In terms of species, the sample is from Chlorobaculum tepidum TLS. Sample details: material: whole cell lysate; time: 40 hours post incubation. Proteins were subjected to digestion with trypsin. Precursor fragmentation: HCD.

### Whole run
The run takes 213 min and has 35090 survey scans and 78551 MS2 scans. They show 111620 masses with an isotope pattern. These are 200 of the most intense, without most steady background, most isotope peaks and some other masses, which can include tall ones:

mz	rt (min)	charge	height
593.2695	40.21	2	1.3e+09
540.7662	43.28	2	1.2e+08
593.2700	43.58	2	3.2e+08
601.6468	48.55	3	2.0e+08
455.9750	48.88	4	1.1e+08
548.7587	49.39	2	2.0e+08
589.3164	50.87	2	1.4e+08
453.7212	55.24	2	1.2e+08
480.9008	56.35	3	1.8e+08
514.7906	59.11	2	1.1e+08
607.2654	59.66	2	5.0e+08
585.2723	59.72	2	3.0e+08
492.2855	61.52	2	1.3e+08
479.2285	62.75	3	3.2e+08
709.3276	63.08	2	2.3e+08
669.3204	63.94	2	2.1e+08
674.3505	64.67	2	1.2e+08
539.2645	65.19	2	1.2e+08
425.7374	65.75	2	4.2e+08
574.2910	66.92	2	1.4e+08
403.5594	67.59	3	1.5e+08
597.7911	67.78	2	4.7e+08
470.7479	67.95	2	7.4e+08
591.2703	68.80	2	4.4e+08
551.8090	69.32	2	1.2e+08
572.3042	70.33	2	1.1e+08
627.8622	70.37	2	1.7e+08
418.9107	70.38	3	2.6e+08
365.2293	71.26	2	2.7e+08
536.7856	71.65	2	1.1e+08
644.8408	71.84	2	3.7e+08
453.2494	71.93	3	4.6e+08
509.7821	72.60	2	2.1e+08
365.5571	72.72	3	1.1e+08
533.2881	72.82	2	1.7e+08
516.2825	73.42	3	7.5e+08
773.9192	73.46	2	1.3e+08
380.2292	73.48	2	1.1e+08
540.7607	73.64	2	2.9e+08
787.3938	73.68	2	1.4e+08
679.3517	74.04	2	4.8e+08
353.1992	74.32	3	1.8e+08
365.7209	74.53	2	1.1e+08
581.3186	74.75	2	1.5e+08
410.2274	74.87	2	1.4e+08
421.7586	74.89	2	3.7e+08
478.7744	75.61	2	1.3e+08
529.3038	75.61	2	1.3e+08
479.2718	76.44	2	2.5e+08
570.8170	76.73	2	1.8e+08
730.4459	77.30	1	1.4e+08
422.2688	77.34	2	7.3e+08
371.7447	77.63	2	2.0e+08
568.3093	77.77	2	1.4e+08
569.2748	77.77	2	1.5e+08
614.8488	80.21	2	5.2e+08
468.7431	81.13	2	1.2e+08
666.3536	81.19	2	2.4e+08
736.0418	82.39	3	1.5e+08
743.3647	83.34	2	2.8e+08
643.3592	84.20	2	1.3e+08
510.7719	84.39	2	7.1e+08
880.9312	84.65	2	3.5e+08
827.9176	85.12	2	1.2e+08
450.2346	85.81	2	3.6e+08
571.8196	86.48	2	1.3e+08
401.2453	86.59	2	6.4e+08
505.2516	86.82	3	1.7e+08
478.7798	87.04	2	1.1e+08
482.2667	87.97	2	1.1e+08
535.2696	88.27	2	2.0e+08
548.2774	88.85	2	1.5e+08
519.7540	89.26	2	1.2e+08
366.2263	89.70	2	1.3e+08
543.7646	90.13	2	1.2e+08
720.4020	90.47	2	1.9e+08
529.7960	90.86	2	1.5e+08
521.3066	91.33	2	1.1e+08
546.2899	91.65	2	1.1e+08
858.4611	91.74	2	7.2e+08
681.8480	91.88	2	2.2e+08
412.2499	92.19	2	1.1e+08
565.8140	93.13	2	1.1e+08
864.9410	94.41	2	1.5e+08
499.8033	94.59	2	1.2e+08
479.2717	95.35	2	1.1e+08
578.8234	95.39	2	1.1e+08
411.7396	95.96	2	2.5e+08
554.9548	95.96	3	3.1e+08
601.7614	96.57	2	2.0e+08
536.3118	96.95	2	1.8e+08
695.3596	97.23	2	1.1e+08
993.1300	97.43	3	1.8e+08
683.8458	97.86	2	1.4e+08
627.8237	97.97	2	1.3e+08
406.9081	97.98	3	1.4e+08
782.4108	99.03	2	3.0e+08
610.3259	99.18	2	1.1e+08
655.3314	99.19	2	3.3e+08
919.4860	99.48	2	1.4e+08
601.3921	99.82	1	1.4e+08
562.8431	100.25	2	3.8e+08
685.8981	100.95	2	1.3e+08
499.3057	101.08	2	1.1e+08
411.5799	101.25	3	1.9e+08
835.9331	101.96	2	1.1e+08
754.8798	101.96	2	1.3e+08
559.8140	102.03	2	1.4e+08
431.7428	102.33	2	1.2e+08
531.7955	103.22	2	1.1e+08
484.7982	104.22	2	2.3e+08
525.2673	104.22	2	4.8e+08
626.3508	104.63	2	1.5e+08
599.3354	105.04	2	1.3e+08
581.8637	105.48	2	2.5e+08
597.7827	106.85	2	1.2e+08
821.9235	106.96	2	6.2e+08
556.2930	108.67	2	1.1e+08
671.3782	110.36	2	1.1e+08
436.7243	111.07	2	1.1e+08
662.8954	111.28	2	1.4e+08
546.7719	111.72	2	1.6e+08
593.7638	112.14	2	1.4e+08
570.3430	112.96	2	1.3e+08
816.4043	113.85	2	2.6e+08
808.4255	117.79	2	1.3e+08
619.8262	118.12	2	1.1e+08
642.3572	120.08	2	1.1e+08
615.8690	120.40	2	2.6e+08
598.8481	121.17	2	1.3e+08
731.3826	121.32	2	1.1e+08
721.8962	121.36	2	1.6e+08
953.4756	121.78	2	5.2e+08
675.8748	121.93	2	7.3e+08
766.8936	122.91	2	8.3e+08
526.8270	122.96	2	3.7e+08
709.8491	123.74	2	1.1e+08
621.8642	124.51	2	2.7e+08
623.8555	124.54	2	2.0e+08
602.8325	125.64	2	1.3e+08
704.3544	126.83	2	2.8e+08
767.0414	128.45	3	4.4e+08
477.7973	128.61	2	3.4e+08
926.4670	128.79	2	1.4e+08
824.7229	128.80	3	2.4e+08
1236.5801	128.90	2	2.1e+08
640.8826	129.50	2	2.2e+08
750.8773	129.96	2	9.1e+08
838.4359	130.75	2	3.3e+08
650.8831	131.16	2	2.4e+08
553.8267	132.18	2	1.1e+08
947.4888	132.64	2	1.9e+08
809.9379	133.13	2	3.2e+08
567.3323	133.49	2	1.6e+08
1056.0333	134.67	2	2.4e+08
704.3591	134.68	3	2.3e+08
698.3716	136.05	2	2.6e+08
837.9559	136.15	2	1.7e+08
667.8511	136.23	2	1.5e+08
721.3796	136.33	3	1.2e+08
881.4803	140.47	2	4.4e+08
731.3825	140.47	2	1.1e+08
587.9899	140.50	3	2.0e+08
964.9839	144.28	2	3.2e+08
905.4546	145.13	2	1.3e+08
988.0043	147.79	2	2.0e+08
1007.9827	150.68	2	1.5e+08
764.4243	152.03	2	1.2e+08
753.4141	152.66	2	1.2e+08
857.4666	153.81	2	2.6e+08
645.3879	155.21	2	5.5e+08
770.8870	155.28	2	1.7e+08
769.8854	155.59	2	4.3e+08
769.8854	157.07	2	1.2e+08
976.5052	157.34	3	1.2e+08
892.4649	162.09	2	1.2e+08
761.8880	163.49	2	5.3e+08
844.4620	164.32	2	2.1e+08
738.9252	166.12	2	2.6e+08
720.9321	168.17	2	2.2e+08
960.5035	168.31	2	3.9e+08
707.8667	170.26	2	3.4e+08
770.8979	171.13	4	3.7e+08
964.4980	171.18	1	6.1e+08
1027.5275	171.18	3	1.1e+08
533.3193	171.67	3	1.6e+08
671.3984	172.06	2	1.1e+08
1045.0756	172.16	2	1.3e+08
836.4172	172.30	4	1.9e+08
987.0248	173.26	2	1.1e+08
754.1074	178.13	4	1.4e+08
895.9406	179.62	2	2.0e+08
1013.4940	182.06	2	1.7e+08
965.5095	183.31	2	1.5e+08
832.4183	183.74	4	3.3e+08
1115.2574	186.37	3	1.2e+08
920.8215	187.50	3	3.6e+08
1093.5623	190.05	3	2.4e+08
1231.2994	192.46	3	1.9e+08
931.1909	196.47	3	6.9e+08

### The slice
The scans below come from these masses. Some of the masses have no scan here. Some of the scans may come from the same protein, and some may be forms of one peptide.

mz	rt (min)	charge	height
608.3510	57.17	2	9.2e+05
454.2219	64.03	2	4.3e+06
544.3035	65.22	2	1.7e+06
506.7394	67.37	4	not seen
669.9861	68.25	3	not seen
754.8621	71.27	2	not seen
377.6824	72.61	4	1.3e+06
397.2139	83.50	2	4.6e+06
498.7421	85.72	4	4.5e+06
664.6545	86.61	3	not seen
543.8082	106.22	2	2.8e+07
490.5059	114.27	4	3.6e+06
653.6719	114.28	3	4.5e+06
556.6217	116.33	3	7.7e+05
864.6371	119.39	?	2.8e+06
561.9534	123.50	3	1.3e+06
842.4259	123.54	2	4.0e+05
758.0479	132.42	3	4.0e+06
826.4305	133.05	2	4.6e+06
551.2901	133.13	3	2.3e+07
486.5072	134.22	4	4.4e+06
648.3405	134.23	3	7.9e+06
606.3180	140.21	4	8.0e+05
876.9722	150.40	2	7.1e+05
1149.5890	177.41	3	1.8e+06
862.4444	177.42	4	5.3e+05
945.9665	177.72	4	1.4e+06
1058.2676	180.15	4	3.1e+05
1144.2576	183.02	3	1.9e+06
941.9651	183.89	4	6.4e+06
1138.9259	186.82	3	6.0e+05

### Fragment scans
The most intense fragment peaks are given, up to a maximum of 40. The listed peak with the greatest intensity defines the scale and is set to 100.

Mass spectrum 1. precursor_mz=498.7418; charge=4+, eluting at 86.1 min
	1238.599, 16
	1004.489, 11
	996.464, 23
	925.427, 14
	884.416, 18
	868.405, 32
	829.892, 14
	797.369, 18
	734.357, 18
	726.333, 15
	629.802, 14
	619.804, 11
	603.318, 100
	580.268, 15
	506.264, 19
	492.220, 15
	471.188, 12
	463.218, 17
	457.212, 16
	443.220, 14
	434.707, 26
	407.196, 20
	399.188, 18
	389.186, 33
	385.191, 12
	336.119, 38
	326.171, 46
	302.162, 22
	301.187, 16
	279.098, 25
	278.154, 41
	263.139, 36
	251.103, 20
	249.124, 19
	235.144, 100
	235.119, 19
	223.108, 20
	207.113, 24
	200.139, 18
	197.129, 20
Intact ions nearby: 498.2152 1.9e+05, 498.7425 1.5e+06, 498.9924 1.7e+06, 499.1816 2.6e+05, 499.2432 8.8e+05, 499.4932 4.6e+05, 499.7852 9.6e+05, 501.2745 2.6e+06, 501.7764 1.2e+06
Assigned peaks:
mz,ion
197.129,int PV
235.119,int HP
235.144,a2
263.139,b2
278.154,y2
302.162,y5²⁺
326.171,int PVE
389.186,y3-H2O
407.196,y3
457.212,int MPVE
506.264,y4
603.318,y5
619.804,y11²⁺
629.802,b12²⁺
734.357,y6
829.892,y15²⁺
1004.489,y9
1238.599,y11
Top candidate: VYAGPEHPHAAQMPVEMK (high, 99%)
From: Large ribosomal subunit protein uL13 (rplM, Q8KBK4)

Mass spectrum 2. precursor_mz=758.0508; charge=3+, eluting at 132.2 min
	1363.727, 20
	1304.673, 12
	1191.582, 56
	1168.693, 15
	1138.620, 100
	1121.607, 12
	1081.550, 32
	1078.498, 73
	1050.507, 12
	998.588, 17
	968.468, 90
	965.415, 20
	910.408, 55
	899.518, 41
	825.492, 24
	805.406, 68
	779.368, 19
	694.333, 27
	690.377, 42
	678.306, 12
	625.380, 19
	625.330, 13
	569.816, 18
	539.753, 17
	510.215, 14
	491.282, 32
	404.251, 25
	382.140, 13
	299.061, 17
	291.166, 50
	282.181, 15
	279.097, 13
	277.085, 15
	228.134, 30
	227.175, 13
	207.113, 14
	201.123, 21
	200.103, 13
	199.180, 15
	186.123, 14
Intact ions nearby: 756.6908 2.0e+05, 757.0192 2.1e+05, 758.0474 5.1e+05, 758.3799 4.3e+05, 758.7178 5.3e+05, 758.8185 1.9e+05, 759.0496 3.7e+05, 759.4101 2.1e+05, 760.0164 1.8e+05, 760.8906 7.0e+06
Assigned peaks:
mz,ion
199.180,int LL-CO
200.103,int AQ
201.123,b2
227.175,int LL
279.097,int YD
282.181,int PAL
291.166,y3
404.251,y4
491.282,y5
510.215,int PSHGM
539.753,b11²⁺
690.377,y7
779.368,b8
805.406,y8
910.408,b9
968.468,y9
1050.507,a11
1078.498,b11
1081.550,y10
1191.582,b12
1304.673,b13
Top candidate: LSEAPSHGMPALLYDAQSIGSK (high, 99%)
From: ATPase, ParA family (CT1852, Q8KBD6)

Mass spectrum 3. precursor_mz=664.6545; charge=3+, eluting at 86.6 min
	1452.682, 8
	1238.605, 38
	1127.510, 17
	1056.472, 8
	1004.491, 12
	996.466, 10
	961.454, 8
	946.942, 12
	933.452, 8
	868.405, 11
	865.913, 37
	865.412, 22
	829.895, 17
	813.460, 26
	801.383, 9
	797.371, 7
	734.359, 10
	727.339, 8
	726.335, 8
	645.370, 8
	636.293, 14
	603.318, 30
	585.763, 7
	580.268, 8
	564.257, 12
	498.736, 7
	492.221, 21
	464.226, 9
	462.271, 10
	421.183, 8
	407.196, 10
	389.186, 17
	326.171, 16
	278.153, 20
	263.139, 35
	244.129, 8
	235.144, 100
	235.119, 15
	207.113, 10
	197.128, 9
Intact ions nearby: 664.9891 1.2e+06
Same neutral mass as scan 1, at another charge. Shared peaks include scan 1's b2, y2, y3, y5, y6, y9, y11 and y15²⁺.
Assigned peaks:
mz,ion
197.128,int PV
235.119,int HP
235.144,a2
263.139,b2
278.153,y2
326.171,int PVE
389.186,y3-H2O
407.196,y3
421.183,int GPEH
603.318,y5
636.293,int PHAAQM
734.359,y6
801.383,y14²⁺
829.895,y15²⁺
865.412,y16²⁺
865.913,y16²⁺ M+1
933.452,y8
946.942,y17²⁺
1004.491,y9
1238.605,y11
Top candidate: VYAGPEHPHAAQMPVEMK (high, 99%)
From: Large ribosomal subunit protein uL13 (rplM, Q8KBK4)

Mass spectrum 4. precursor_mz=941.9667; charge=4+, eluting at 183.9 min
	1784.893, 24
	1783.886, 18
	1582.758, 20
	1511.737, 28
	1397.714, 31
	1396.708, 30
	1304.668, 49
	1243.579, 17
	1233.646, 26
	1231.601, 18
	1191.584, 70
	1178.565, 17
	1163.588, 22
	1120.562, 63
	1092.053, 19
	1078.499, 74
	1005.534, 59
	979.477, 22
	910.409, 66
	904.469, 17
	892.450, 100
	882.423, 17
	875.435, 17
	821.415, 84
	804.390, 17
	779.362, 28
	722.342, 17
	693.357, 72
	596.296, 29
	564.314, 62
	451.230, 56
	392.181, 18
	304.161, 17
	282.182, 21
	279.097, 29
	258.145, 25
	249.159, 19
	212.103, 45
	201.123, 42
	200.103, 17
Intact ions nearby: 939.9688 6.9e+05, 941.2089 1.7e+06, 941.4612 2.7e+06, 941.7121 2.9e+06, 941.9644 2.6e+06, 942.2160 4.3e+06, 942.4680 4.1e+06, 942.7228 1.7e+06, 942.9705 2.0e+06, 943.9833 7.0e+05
Relative to scan 2, the neutral mass is about 1492.71 Da heavier. Recurring here: that scan's b2, b8, b9, b11, b12 and b13. Moved by the same mass: scan 2's y3 to 1783.886 (y15 here).
Assigned peaks:
mz,ion
200.103,int AQ
201.123,b2
258.145,int SIG
279.097,int YD
282.182,int PAL
304.161,y2
392.181,int LYD
451.230,y3
564.314,y4
596.296,b12²⁺
693.357,y5
722.342,b7
779.362,b8
804.390,y6-NH3
821.415,y6
892.450,y7
910.409,b9
1005.534,y8
1078.499,b11
1092.053,y19²⁺
1120.562,y9
1163.588,a12
1191.584,b12
1233.646,y10
1304.668,b13
1396.708,y11
1397.714,y11 M+1
1511.737,y12
1582.758,b15
1783.886,y15
1784.893,y15 M+1
Top candidate: LSEAPSHGMPALLYDAQSIGSKDYLDLAQEIFER (high, 99%)
From: ATPase, ParA family (CT1852, Q8KBD6)

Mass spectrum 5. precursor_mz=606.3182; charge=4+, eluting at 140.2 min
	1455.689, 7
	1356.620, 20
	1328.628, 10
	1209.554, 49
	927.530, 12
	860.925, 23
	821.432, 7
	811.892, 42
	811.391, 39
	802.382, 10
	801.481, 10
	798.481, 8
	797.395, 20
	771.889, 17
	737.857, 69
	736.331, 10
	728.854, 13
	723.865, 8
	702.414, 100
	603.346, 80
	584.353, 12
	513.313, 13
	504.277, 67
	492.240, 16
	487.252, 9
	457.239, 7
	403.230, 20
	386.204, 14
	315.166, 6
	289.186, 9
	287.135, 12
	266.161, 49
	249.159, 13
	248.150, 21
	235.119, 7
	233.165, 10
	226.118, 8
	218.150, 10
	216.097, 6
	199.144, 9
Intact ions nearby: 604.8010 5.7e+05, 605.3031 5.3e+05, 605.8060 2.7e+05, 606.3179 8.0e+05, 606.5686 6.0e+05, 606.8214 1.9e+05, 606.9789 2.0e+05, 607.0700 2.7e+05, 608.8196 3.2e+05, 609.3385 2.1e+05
Assigned peaks:
mz,ion
199.144,int VV
216.097,int TN
218.150,y2
226.118,int PQ
235.119,int PH
248.150,b2-H2O
266.161,b2
287.135,int TNA
289.186,y3
315.166,int VTN
386.204,y4-NH3
403.230,y4
487.252,b8²⁺
492.240,b13³⁺
504.277,y5
603.346,y6
702.414,y7
728.854,b13-H2O²⁺
737.857,b13²⁺
801.481,y8
802.382,b14-H2O²⁺
811.391,b14²⁺
811.892,b14²⁺ M+1
860.925,b15²⁺
Top candidate: HKPQFTPHIDTGDFVVVTNAAK (fairly high, 90%)
From: Large ribosomal subunit protein uL13 (rplM, Q8KBK4)

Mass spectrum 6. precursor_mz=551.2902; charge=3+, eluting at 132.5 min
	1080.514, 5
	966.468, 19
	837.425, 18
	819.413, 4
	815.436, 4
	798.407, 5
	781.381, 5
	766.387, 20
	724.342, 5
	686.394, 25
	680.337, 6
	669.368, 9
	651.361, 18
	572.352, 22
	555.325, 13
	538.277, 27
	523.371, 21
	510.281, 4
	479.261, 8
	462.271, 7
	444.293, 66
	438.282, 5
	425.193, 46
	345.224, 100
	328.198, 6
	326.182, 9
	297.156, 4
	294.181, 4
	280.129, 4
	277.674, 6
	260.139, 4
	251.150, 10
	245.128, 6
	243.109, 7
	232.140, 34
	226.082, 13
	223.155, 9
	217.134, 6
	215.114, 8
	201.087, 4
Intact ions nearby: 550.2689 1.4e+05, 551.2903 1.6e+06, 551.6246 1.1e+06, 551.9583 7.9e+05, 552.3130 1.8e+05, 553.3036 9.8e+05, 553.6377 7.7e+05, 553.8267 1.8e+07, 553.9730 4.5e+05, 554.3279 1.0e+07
Assigned peaks:
mz,ion
201.087,int AE
215.114,y2-NH3
223.155,int HI-CO
232.140,y2
243.109,int NQ
251.150,int HI
260.139,a2
326.182,b5²⁺
328.198,y3-NH3
345.224,y3
425.193,b3
444.293,y4
479.261,int HIID
510.281,a4
538.277,b4
555.325,y5-NH3
572.352,y5
651.361,b5
669.368,y6-NH3
686.394,y6
766.387,b6
798.407,y7-NH3
815.436,y7
819.413,b7-H2O
837.425,b7
966.468,b8
1080.514,b9
Top candidate: TWHIIDAENQVLGR (high, 99%)
From: Large ribosomal subunit protein uL13 (rplM, Q8KBK4)

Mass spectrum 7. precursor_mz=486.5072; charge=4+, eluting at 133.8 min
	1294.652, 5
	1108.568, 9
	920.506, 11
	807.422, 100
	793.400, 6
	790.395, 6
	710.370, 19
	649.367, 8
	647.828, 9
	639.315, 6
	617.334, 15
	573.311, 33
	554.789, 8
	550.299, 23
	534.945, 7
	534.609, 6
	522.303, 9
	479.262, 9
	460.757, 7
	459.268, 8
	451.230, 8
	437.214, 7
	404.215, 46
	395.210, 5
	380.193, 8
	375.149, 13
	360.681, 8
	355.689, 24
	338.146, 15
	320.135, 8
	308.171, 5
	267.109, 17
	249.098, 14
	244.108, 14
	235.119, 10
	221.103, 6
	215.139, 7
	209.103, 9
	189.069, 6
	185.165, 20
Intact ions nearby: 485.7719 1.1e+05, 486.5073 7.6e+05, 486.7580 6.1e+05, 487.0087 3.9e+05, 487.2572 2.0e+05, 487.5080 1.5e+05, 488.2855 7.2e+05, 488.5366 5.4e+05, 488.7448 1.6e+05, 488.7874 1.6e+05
Assigned peaks:
mz,ion
185.165,a2
189.069,int GM
209.103,int HA
235.119,int PH
244.108,int WG
249.098,int EH-H2O
267.109,int EH
308.171,int HAV
320.135,int EHA-H2O
338.146,int EHA
355.689,y6²⁺
375.149,int WGM
380.193,int IEH
404.215,y7²⁺
437.214,int EHAV
451.230,int IEHA
459.268,y4
460.757,y8²⁺
479.262,b4
522.303,a5
534.609,y14³⁺
534.945,y14³⁺ M+1
550.299,b5
554.789,y10²⁺
573.311,y5
639.315,y11-NH3²⁺
647.828,y11²⁺
649.367,b6
710.370,y6
790.395,y7-NH3
807.422,y7
920.506,y8
1108.568,y10
1294.652,y11
Top candidate: VIEHAVWGMLPHNNLGR (high, 99%)
From: Large ribosomal subunit protein uL13 (rplM, Q8KBK4)

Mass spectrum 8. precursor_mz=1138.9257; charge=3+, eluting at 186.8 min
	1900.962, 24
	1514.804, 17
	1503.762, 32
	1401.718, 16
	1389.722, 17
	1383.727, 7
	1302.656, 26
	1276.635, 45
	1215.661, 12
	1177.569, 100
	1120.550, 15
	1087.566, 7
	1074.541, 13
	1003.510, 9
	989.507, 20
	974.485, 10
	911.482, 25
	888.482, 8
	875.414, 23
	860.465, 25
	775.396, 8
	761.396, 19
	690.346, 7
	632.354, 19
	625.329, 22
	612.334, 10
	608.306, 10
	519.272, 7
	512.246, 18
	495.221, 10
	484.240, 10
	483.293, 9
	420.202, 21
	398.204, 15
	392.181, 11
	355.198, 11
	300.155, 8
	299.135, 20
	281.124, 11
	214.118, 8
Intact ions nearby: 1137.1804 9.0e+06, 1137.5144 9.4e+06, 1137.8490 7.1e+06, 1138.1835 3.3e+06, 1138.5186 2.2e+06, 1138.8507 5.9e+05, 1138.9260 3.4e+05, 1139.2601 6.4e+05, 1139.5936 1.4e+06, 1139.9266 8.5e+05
Assigned peaks:
mz,ion
214.118,int NV
281.124,int PSN-H2O
299.135,int PSN
300.155,b3
355.198,int PSGL
392.181,int YLD
398.204,int PSNV
420.202,y3
484.240,int PSGLE
512.246,int PSNVN
519.272,y4
612.334,b6
625.329,int PSNVNL
632.354,y5
761.396,y6
860.465,y7
911.482,b9
989.507,y8
1074.541,b10
1120.550,y9
1177.569,y10
1276.635,y11
1302.656,b12
1389.722,y12
1401.718,b13
1503.762,y13
1514.804,b14
1900.962,y17
Top candidate: DAIKPSGLEYLDVLPSNVNLVGMEVELVNMR (high, 99%)
From: ATPase, ParA family (CT1852, Q8KBD6)

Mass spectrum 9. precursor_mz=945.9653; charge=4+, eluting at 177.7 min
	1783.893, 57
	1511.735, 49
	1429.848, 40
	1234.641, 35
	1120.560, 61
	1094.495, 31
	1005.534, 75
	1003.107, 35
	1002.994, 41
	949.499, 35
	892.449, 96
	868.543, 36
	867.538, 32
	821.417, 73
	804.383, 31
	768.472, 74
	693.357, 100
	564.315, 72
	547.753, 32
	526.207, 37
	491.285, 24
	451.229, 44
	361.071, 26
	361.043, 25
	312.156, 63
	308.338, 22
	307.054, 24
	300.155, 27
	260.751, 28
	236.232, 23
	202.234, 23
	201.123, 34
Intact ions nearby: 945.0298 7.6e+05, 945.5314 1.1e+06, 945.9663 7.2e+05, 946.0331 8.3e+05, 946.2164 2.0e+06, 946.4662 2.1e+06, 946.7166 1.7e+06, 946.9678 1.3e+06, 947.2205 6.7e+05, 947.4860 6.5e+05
Relative to scan 4, the neutral mass is about 15.99 Da heavier. Recurring here: scan 4's y4, y5, y6, y7, y8, y9, y12 and y15. Moved by the same mass: scan 4's b11 to 1094.495.
Assigned peaks:
mz,ion
201.123,b2
300.155,int DLA
312.156,b3-H2O
451.229,y3
526.207,int PSHGM[Oxidation]
547.753,b11²⁺
564.315,y4
693.357,y5
804.383,y6-NH3
821.417,y6
892.449,y7
1005.534,y8
1094.495,b11
1120.560,y9
1511.735,y12
1783.893,y15
Top candidate: LSEAPSHGM[Oxidation]PALLYDAQSIGSKDYLDLAQEIFER (fairly high, 90%)
From: ATPase, ParA family (CT1852, Q8KBD6)

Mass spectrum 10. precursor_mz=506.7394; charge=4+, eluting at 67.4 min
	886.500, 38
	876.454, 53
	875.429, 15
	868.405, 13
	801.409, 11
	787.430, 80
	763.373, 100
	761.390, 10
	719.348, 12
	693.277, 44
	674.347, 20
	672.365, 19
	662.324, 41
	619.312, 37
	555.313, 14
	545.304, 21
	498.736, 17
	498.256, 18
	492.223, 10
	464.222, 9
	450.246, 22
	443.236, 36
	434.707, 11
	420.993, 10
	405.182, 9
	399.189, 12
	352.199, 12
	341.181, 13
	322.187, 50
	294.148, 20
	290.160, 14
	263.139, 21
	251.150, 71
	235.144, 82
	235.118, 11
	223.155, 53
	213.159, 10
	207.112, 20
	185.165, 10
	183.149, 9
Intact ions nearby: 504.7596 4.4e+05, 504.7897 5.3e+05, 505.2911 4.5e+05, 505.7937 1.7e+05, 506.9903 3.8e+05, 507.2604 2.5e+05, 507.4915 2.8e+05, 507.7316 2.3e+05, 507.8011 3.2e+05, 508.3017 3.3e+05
Assigned peaks:
mz,ion
235.144,a2
263.139,b2
294.148,y2
405.182,y3-H2O
555.313,y5-CH4SO
619.312,y5
Top candidate: VYAGPEHPHAAQM[Oxidation]PVEM[Oxidation]K (low, 60%)
From: Large ribosomal subunit protein uL13 (rplM, Q8KBK4), if the peptide is right
Likely also present: HLTPDQFR (2+, m/z 507.26): b2 251.150, y2 322.187, b3 352.199, y3 450.246, y5 662.324, y6 763.373, y7 876.454

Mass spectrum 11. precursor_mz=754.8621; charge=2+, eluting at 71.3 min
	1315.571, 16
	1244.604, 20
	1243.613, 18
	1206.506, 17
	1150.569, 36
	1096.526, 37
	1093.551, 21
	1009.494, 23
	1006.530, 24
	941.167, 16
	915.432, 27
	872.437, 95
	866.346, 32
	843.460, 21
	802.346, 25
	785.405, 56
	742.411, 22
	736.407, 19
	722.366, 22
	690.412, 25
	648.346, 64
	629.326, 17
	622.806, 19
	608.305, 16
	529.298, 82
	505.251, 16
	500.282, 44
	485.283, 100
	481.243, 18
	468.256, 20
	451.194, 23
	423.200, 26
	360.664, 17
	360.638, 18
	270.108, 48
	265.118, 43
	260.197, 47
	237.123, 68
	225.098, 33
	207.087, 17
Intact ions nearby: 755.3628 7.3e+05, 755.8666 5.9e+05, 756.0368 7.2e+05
Assigned peaks:
mz,ion
207.087,int SH-H2O
225.098,int SH
237.123,a2
265.118,b2
468.256,y5-NH3
485.283,y5
505.251,y9²⁺
648.346,y6
785.405,y7
872.437,y8
1009.494,y9
1096.526,y10
Top candidate: TYFSHSHYPGGVR with an M+1 precursor (high, 99%)
From: Large ribosomal subunit protein uL13 (rplM, Q8KBK4)

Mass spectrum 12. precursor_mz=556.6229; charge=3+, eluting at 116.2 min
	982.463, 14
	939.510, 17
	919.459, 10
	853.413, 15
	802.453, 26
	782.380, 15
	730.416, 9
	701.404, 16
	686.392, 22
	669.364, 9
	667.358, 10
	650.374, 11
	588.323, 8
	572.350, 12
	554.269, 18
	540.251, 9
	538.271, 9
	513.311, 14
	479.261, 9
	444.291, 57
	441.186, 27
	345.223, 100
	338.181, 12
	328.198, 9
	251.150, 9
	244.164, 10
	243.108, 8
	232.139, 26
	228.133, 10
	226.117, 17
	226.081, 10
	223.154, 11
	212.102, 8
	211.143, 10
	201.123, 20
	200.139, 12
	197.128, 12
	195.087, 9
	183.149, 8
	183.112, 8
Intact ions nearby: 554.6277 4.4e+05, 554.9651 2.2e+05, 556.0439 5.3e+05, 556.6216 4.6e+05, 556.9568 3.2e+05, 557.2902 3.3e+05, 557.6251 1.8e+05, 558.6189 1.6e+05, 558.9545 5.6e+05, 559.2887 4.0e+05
Compared with scan 6, this peptide measures about 16.00 Da heavier. Shared peaks include that scan's y2, y3, y4, y5 and y6. Moved by the same mass: scan 6's b3 to 441.186, b4 to 554.269, b5 to 667.358, b6 to 782.380, b7 to 853.413.
Assigned peaks:
mz,ion
200.139,int QV-CO
223.154,int HI-CO
228.133,int QV
232.139,y2
243.108,int NQ
251.150,int HI
328.198,y3-NH3
345.223,y3
441.186,b3
444.291,y4
479.261,int HIID
554.269,b4
572.350,y5
667.358,b5
669.364,y6-NH3
686.392,y6
782.380,b6
853.413,b7
982.463,b8
Top candidate: TW[Oxidation]HIIDAENQVLGR (medium, 70%)
From: Large ribosomal subunit protein uL13 (rplM, Q8KBK4), if the peptide is right

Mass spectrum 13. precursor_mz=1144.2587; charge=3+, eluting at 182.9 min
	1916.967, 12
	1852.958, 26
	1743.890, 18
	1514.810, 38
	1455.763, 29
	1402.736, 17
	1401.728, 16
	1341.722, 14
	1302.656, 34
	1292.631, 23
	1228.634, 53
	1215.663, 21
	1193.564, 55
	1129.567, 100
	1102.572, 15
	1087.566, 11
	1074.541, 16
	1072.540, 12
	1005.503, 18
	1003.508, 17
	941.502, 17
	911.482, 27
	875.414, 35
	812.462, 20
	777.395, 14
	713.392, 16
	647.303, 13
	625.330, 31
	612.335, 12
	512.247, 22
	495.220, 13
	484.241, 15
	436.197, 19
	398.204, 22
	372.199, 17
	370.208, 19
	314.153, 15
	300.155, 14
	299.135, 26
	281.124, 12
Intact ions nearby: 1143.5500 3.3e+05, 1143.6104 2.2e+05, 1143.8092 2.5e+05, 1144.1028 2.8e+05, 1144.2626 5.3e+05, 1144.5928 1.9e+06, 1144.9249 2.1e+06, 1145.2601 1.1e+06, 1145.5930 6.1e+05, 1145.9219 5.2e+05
Compared with scan 8, the neutral mass is about 16.00 Da heavier. The peaks in common include that scan's b3, b6, b9, b10, b12, b13 and b14. Moved by the same mass: that scan's y3 to 436.197, y6 to 777.395, y8 to 1005.503, y10 to 1193.564, y11 to 1292.631.
Assigned peaks:
mz,ion
281.124,int PSN-H2O
299.135,int PSN
300.155,b3
370.208,int KPSG
372.199,y3-CH4SO
398.204,int PSNV
436.197,y3
484.241,int PSGLE
512.247,int PSNVN
612.335,b6
625.330,int PSNVNL
647.303,int PSGLEY
713.392,y6-CH4SO
777.395,y6
812.462,y7-CH4SO
911.482,b9
941.502,y8-CH4SO
1005.503,y8
1072.540,y9-CH4SO
1074.541,b10
1129.567,y10-CH4SO
1193.564,y10
1228.634,y11-CH4SO
1292.631,y11
1302.656,b12
1341.722,y12-CH4SO
1401.728,b13
1402.736,b13 M+1
1455.763,y13-CH4SO
1514.810,b14
1852.958,y17-CH4SO
1916.967,y17
Top candidate: DAIKPSGLEYLDVLPSNVNLVGMEVELVNM[Oxidation]R (fairly high, 90%)
From: ATPase, ParA family (CT1852, Q8KBD6)

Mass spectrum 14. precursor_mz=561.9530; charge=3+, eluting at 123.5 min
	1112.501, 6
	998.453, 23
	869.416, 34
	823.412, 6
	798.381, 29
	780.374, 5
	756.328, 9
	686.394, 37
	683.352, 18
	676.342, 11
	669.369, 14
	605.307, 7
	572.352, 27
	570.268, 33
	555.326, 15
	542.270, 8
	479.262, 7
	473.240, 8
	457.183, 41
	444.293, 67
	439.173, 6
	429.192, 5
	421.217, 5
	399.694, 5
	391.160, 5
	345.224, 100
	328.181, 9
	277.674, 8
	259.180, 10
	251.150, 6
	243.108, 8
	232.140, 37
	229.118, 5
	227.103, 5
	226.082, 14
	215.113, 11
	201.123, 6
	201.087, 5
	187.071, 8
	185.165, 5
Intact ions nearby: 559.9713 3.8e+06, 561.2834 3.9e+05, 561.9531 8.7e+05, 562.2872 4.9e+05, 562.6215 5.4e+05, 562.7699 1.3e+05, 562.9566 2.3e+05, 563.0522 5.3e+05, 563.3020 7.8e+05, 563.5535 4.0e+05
Against scan 6, the neutral mass is about 31.99 Da heavier. Shared peaks include scan 6's y2, y3, y4, y5 and y6. Moved by the same mass: scan 6's b3 to 457.183, b4 to 570.268, b5 to 683.352, b6 to 798.381, b7 to 869.416.
Assigned peaks:
mz,ion
187.071,int DA
201.087,int AE
201.123,int ID-CO
215.113,y2-NH3
229.118,int ID
232.140,y2
243.108,int NQ
251.150,int HI
345.224,y3
399.694,b6²⁺
429.192,a3
439.173,b3-H2O
444.293,y4
457.183,b3
479.262,int HIID
542.270,a4
555.326,y5-NH3
570.268,b4
572.352,y5
669.369,y6-NH3
683.352,b5
686.394,y6
780.374,b6-H2O
798.381,b6
869.416,b7
998.453,b8
1112.501,b9
Top candidate: TW[Dioxidation]HIIDAENQVLGR (fairly high, 85%)
From: Large ribosomal subunit protein uL13 (rplM, Q8KBK4)

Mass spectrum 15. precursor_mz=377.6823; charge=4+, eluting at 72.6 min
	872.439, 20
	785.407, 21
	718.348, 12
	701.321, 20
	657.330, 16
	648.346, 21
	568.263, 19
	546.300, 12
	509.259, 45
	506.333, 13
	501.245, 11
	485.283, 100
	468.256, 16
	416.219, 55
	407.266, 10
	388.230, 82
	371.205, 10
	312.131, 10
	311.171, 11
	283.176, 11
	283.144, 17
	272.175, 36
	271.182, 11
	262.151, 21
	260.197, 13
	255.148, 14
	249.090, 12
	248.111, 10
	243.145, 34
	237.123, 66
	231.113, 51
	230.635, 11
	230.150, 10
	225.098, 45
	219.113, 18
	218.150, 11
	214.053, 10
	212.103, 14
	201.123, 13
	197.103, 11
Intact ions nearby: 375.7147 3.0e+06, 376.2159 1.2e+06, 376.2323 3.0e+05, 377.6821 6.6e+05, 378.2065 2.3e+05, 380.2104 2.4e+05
Assigned peaks:
mz,ion
212.103,int PGG
237.123,a2
243.145,y5²⁺
311.171,int PGGV
312.131,int SHS
371.205,y4-NH3
388.230,y4
468.256,y5-NH3
485.283,y5
648.346,y6
785.407,y7
872.439,y8
Top candidate: TYFSHSHYPGGVR (fairly high, 90%)
From: Large ribosomal subunit protein uL13 (rplM, Q8KBK4)

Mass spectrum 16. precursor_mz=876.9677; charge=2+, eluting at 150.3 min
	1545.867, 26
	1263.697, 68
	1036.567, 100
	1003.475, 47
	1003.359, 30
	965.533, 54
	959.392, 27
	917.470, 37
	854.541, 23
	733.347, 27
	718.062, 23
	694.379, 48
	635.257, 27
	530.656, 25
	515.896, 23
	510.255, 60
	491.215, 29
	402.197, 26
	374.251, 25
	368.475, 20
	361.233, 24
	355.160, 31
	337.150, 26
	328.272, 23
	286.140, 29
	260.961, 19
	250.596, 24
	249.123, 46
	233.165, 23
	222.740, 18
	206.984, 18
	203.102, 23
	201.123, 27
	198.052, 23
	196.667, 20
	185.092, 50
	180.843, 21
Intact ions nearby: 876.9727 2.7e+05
Assigned peaks:
mz,ion
185.092,b2-H2O
203.102,b2
286.140,b3-H2O
402.197,int TSVN
510.255,y4
694.379,y6
965.533,y9
1036.567,y10
1263.697,y12
Top candidate: TTTSVNIAASIAISEFK (fairly high, 90%)
From: ATPase, ParA family (CT1852, Q8KBD6)

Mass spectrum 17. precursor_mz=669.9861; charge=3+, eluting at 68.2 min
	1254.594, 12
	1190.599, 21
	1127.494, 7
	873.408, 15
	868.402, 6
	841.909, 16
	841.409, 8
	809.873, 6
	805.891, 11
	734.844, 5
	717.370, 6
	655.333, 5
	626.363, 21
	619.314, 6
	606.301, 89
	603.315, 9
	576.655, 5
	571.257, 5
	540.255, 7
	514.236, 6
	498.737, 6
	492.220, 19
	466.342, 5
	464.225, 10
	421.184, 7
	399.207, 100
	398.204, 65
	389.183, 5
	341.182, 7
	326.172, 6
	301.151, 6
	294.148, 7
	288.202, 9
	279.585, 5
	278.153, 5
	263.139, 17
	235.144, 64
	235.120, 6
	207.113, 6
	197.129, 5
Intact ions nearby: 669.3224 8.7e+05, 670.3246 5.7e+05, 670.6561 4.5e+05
Compared with scan 3, the neutral mass is about 15.99 Da heavier. The peaks in common include scan 3's b2, y2 and y5. Moved by the same mass, divided by the ion's charge: scan 3's y11 to 1254.594, y16²⁺ to 873.408.
Assigned peaks:
mz,ion
235.144,a2
263.139,b2
278.153,y2
326.172,int PVE
389.183,y3-H2O
421.184,int GPEH
603.315,y5
841.409,y16-CH4SO²⁺
841.909,y16-CH4SO²⁺ M+1
873.408,y16²⁺
1190.599,y11-CH4SO
1254.594,y11
Top candidate: VYAGPEHPHAAQM[Oxidation]PVEMK (low, 55%)
From: Large ribosomal subunit protein uL13 (rplM, Q8KBK4), if the peptide is right

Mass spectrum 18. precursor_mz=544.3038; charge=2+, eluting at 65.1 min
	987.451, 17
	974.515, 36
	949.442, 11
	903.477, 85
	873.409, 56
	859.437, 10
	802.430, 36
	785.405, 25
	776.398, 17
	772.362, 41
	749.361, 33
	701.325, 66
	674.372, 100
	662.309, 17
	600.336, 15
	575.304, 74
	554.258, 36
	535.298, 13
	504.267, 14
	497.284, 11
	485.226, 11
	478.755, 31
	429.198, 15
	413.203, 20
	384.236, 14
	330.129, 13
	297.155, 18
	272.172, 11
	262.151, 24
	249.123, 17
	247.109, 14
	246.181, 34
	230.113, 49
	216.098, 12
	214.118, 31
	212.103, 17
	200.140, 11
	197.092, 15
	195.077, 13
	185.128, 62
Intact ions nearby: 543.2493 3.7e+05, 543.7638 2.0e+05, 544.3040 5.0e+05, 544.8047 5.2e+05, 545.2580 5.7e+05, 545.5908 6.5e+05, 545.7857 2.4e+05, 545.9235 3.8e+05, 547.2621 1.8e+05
Assigned peaks:
mz,ion
185.128,b2
212.103,int TQ-H2O
230.113,int TQ
246.181,y2
330.129,int AEE
429.198,int VAEE
478.755,y9-H2O²⁺
504.267,y4
535.298,precursor-H2O²⁺
575.304,y5
674.372,y6
785.405,y7-NH3
802.430,y7
903.477,y8
974.515,y9
Top candidate: LATQVAEEVK (high, 99%)
From: ATPase, ParA family (CT1852, Q8KBD6)
Likely also present: VNTAFYESR (2+, m/z 543.76): b2 214.118, y2 262.151, y4 554.258, y5 701.325, y6 772.362, y7 873.409, y8 987.451

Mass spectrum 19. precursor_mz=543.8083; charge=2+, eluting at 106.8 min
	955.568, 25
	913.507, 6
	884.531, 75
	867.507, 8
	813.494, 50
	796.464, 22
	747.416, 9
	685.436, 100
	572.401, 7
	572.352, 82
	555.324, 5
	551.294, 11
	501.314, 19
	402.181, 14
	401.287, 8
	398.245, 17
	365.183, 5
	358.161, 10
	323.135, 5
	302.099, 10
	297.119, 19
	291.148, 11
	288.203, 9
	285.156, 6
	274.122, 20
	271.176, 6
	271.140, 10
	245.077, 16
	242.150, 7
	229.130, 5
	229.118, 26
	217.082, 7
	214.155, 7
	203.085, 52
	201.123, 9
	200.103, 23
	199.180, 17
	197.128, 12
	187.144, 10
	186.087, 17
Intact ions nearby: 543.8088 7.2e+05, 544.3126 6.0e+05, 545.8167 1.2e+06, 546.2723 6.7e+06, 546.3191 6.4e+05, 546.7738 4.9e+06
Assigned peaks:
mz,ion
186.087,int AN
200.103,int AQ
203.085,b2
214.155,int QI-CO
242.150,int QI
271.140,int AAQ
271.176,y2-NH3
274.122,b3
285.156,int ANV
288.203,y2
402.181,b4
501.314,y4
555.324,y5-NH3
572.352,y5
685.436,y6
796.464,y7-NH3
813.494,y7
867.507,y8-NH3
884.531,y8
955.568,y9
Top candidate: MAAQIANVLR (high, 99%)
From: Large ribosomal subunit protein uL13 (rplM, Q8KBK4)

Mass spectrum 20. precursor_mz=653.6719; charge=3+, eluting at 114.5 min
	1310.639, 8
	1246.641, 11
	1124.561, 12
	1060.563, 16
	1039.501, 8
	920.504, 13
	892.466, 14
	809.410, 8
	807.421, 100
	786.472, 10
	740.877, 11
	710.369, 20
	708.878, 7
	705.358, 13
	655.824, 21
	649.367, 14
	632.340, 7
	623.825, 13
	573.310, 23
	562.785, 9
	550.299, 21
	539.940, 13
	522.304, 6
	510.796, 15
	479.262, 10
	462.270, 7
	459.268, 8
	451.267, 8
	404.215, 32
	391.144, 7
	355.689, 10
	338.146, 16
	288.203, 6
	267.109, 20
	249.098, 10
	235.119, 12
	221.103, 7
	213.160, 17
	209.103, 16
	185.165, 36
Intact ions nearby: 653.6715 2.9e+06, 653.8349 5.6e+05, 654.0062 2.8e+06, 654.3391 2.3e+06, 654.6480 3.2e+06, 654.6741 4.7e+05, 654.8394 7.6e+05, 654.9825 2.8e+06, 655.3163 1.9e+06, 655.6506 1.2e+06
Relative to scan 7, the neutral mass is about 15.99 Da heavier. Shared peaks include scan 7's b6, y4, y5, y6, y6²⁺, y7, y7²⁺ and y8. Shifted by that mass, divided by the ion's charge: that scan's y10 to 1124.561, y10²⁺ to 562.785, y11 to 1310.639, y11²⁺ to 655.824, y14³⁺ to 539.940.
Assigned peaks:
mz,ion
185.165,a2
209.103,int HA
213.160,b2
235.119,int PH
249.098,int EH-H2O
267.109,int EH
338.146,int EHA
355.689,y6²⁺
391.144,int WGM[Oxidation]
404.215,y7²⁺
451.267,a4
459.268,y4
479.262,b4
522.304,a5
539.940,y14³⁺
550.299,b5
562.785,y10²⁺
573.310,y5
623.825,y11-CH4SO²⁺
632.340,precursor-CH4SO³⁺
649.367,b6
655.824,y11²⁺
705.358,y12²⁺
708.878,y13-CH4SO²⁺
710.369,y6
740.877,y13²⁺
807.421,y7
809.410,y14²⁺
892.466,b8
920.504,y8
1039.501,b9
1060.563,y10-CH4SO
1124.561,y10
1246.641,y11-CH4SO
1310.639,y11
Top candidate: VIEHAVWGM[Oxidation]LPHNNLGR (high, 99%)
From: Large ribosomal subunit protein uL13 (rplM, Q8KBK4)

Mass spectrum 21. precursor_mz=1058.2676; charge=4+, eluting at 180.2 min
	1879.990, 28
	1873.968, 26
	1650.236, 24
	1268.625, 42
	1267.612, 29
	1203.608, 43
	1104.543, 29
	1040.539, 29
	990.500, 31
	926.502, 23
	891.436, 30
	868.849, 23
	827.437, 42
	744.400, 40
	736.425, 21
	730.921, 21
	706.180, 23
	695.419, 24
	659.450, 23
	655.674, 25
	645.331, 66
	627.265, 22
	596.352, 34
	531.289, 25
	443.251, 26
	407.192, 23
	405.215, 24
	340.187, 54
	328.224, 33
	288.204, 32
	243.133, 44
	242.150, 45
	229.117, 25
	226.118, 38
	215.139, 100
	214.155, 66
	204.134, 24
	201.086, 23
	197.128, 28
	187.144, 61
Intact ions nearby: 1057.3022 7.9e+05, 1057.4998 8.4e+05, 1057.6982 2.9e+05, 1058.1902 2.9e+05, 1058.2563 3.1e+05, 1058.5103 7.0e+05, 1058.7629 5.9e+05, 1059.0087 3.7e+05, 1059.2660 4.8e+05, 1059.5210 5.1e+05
Assigned peaks:
mz,ion
187.144,a2
197.128,b2-H2O
215.139,b2
288.204,y2
328.224,b3
531.289,y5
645.331,y6
744.400,y7
827.437,y8-CH4SO
891.436,y8
926.502,y9-CH4SO
990.500,y9
1104.543,y10
1203.608,y11-CH4SO
1267.612,y11
1268.625,y11 M+1
Top candidate: TLLIDIDPQANATSGFGLETGDEIENTFYNVM[Oxidation]VNGGEIR (fairly high, 90%)
From: ATPase, ParA family (CT1852, Q8KBD6)

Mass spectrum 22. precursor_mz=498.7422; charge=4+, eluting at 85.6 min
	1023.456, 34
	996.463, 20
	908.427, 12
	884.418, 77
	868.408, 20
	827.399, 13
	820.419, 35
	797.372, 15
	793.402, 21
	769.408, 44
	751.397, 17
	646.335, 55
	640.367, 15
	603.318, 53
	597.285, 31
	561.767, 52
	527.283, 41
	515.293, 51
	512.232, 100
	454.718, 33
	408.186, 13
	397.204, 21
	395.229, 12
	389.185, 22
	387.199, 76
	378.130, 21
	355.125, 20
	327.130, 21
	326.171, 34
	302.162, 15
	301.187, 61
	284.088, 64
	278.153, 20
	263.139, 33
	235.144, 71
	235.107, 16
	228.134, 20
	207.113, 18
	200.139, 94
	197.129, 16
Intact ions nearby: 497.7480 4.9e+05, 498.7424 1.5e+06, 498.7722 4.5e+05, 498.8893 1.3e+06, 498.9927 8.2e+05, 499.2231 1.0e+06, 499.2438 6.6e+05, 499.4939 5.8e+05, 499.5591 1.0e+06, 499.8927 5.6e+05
The same precursor as scan 1. The peaks in common include scan 1's b2, y2, y5 and y5²⁺.
Assigned peaks:
mz,ion
235.144,a2
263.139,b2
278.153,y2
302.162,y5²⁺
389.185,y3-H2O
603.318,y5
Top candidate: VYAGPEHPHAAQMPVEMK (low, 60%)
From: Large ribosomal subunit protein uL13 (rplM, Q8KBK4), if the peptide is right
Likely also present: NIELPEPGK (2+, m/z 498.77): b2 228.134, y3 301.187, y5 527.283, y6 640.367, y7 769.408

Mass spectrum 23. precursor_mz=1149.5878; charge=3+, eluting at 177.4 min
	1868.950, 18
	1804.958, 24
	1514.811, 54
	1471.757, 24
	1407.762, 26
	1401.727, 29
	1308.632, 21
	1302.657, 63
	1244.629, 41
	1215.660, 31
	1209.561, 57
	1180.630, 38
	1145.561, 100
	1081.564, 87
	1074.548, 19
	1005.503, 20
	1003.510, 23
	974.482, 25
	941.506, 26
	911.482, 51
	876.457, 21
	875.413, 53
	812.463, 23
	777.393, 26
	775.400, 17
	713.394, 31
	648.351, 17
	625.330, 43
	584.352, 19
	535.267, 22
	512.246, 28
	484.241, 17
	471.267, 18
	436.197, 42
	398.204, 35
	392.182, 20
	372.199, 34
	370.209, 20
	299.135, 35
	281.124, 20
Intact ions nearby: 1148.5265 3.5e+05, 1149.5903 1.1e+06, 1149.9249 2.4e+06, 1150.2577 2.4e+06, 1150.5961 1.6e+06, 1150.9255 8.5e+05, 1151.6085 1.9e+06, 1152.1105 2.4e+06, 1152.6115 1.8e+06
Against scan 13, this peptide measures about 15.99 Da heavier. The peaks in common include scan 13's b9, b10, b12, b13, b14, y3, y6 and y8. Moved by the same mass: that scan's y10 to 1209.561, y11 to 1308.632.
Assigned peaks:
mz,ion
281.124,int PSN-H2O
299.135,int PSN
370.209,int KPSG
372.199,y3-CH4SO
392.182,int YLD
398.204,int PSNV
436.197,y3
471.267,y4-CH4SO
484.241,int PSGLE
512.246,int PSNVN
535.267,y4
584.352,y5-CH4SO
625.330,int PSNVNL
648.351,y5
713.394,y6-CH4SO
777.393,y6
812.463,y7-CH4SO
876.457,y7
911.482,b9
941.506,y8-CH4SO
1005.503,y8
1074.548,b10
1145.561,y10-CH4SO
1209.561,y10
1244.629,y11-CH4SO
1302.657,b12
1308.632,y11
1401.727,b13
1471.757,y13-CH4SO
1514.811,b14
1868.950,y17-CH4SO
Top candidate: DAIKPSGLEYLDVLPSNVNLVGM[Oxidation]EVELVNM[Oxidation]R (fairly high, 90%)
From: ATPase, ParA family (CT1852, Q8KBD6)

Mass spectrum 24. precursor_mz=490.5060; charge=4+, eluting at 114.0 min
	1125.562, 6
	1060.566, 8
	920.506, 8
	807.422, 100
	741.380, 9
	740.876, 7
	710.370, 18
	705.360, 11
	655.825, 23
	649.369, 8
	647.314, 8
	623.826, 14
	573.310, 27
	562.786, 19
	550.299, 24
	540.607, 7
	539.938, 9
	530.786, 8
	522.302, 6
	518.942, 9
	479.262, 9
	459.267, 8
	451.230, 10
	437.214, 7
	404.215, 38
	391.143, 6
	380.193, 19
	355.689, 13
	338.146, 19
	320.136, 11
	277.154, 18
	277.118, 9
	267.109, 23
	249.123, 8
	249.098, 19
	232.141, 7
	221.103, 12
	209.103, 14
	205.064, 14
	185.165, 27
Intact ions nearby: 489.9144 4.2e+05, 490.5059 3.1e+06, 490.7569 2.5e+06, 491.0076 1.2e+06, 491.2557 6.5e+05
Same neutral mass as scan 20, at another charge. Recurring here: that scan's y7, y7²⁺, y8, y10²⁺, y11²⁺, y12²⁺, y13²⁺ and y14³⁺.
Assigned peaks:
mz,ion
185.165,a2
205.064,int GM[Oxidation]
209.103,int HA
232.141,y2
249.098,int EH-H2O
267.109,int EH
320.136,int EHA-H2O
338.146,int EHA
355.689,y6²⁺
380.193,int IEH
391.143,int WGM[Oxidation]
404.215,y7²⁺
437.214,int EHAV
451.230,int IEHA
459.267,y4
479.262,b4
522.302,a5
530.786,y10-CH4SO²⁺
539.938,y14³⁺
550.299,b5
562.786,y10²⁺
573.310,y5
623.826,y11-CH4SO²⁺
647.314,y11-NH3²⁺
649.369,b6
655.825,y11²⁺
705.360,y12²⁺
710.370,y6
740.876,y13²⁺
741.380,y13²⁺ M+1
807.422,y7
920.506,y8
1060.566,y10-CH4SO
Top candidate: VIEHAVWGM[Oxidation]LPHNNLGR (high, 99%)
From: Large ribosomal subunit protein uL13 (rplM, Q8KBK4)

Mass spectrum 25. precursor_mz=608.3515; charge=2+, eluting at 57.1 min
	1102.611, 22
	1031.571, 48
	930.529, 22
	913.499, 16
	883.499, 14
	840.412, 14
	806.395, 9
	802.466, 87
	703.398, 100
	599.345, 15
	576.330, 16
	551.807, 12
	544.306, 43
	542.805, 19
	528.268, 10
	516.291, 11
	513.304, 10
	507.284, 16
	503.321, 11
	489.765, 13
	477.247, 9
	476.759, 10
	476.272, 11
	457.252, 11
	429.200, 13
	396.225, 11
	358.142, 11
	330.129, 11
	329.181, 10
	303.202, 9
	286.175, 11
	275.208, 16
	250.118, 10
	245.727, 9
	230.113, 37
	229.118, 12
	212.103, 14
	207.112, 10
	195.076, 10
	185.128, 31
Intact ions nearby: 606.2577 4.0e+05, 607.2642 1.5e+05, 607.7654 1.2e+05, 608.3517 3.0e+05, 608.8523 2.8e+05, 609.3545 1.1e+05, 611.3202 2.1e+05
Against scan 18, this peptide measures about 128.10 Da heavier. Recurring here: that scan's b2. Shifted by that mass: that scan's y5 to 703.398 (y6 here), y6 to 802.466 (y7 here), y7 to 930.529 (y8 here), y8 to 1031.571 (y9 here), y9 to 1102.611 (y10 here).
Assigned peaks:
mz,ion
185.128,b2
212.103,int TQ-H2O
229.118,int EV
230.113,int TQ
275.208,y2
286.175,b3
329.181,int TQV
330.129,int AEE
396.225,b4-H2O
429.200,int VAEE
457.252,y8-NH3²⁺
503.321,y4
507.284,y9-H2O²⁺
513.304,b5
516.291,y9²⁺
542.805,y10-H2O²⁺
551.807,y10²⁺
599.345,precursor-H2O²⁺
703.398,y6
802.466,y7
913.499,y8-NH3
930.529,y8
1031.571,y9
1102.611,y10
Top candidate: LATQVAEEVKK (high, 99%)
From: ATPase, ParA family (CT1852, Q8KBD6)

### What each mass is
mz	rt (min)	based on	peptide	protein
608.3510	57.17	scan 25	LATQVAEEVKK	ATPase, ParA family (Q8KBD6)
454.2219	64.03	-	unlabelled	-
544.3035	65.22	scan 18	LATQVAEEVK	ATPase, ParA family (Q8KBD6)
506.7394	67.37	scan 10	VYAGPEHPHAAQM[Oxidation]PVEM[Oxidation]K (uncertain)	rplM, if the peptide is right
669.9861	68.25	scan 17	VYAGPEHPHAAQM[Oxidation]PVEMK (uncertain)	rplM, if the peptide is right
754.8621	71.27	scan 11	TYFSHSHYPGGVR with an M+1 precursor	rplM
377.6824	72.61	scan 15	TYFSHSHYPGGVR	rplM
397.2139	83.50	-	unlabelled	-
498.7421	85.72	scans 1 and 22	VYAGPEHPHAAQMPVEMK	rplM
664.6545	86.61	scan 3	VYAGPEHPHAAQMPVEMK	rplM
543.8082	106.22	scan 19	MAAQIANVLR	rplM
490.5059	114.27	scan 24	VIEHAVWGM[Oxidation]LPHNNLGR	rplM
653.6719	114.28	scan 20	VIEHAVWGM[Oxidation]LPHNNLGR	rplM
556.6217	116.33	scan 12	TW[Oxidation]HIIDAENQVLGR (uncertain)	rplM, if the peptide is right
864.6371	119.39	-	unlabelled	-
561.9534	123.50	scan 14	TW[Dioxidation]HIIDAENQVLGR	rplM
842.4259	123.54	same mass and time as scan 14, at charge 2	TW[Dioxidation]HIIDAENQVLGR	rplM
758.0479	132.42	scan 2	LSEAPSHGMPALLYDAQSIGSK	ATPase, ParA family (Q8KBD6)
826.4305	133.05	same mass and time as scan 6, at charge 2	TWHIIDAENQVLGR	rplM
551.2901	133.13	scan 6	TWHIIDAENQVLGR	rplM
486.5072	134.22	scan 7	VIEHAVWGMLPHNNLGR	rplM
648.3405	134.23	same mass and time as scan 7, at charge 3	VIEHAVWGMLPHNNLGR	rplM
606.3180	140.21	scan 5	HKPQFTPHIDTGDFVVVTNAAK	rplM
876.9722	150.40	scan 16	TTTSVNIAASIAISEFK	ATPase, ParA family (Q8KBD6)
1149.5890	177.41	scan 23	DAIKPSGLEYLDVLPSNVNLVGM[Oxidation]EVELVNM[Oxidation]R	ATPase, ParA family (Q8KBD6)
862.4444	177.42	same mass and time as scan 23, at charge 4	DAIKPSGLEYLDVLPSNVNLVGM[Oxidation]EVELVNM[Oxidation]R	ATPase, ParA family (Q8KBD6)
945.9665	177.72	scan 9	LSEAPSHGM[Oxidation]PALLYDAQSIGSKDYLDLAQEIFER	ATPase, ParA family (Q8KBD6)
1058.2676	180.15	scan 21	TLLIDIDPQANATSGFGLETGDEIENTFYNVM[Oxidation]VNGGEIR	ATPase, ParA family (Q8KBD6)
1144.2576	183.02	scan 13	DAIKPSGLEYLDVLPSNVNLVGMEVELVNM[Oxidation]R	ATPase, ParA family (Q8KBD6)
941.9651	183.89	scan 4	LSEAPSHGMPALLYDAQSIGSKDYLDLAQEIFER	ATPase, ParA family (Q8KBD6)
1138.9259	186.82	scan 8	DAIKPSGLEYLDVLPSNVNLVGMEVELVNMR	ATPase, ParA family (Q8KBD6)

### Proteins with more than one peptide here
- Scans 1, 3, 5, 6, 7, 11, 14, 15, 19, 20 and 24: 6 peptides of Large ribosomal subunit protein uL13 (rplM, Q8KBK4). These scans cover residues 20-43, 46-67, 79-91, 106-122 and 130-147 of its 150 residues. Scans 10, 12, 17 and 22 may belong here too.
- Scans 2, 4, 8, 9, 13, 16, 18, 21, 23 and 25: 7 peptides of ATPase, ParA family (CT1852, Q8KBD6). These scans cover residues 17-103, 193-203 and 220-253 of its 265 residues.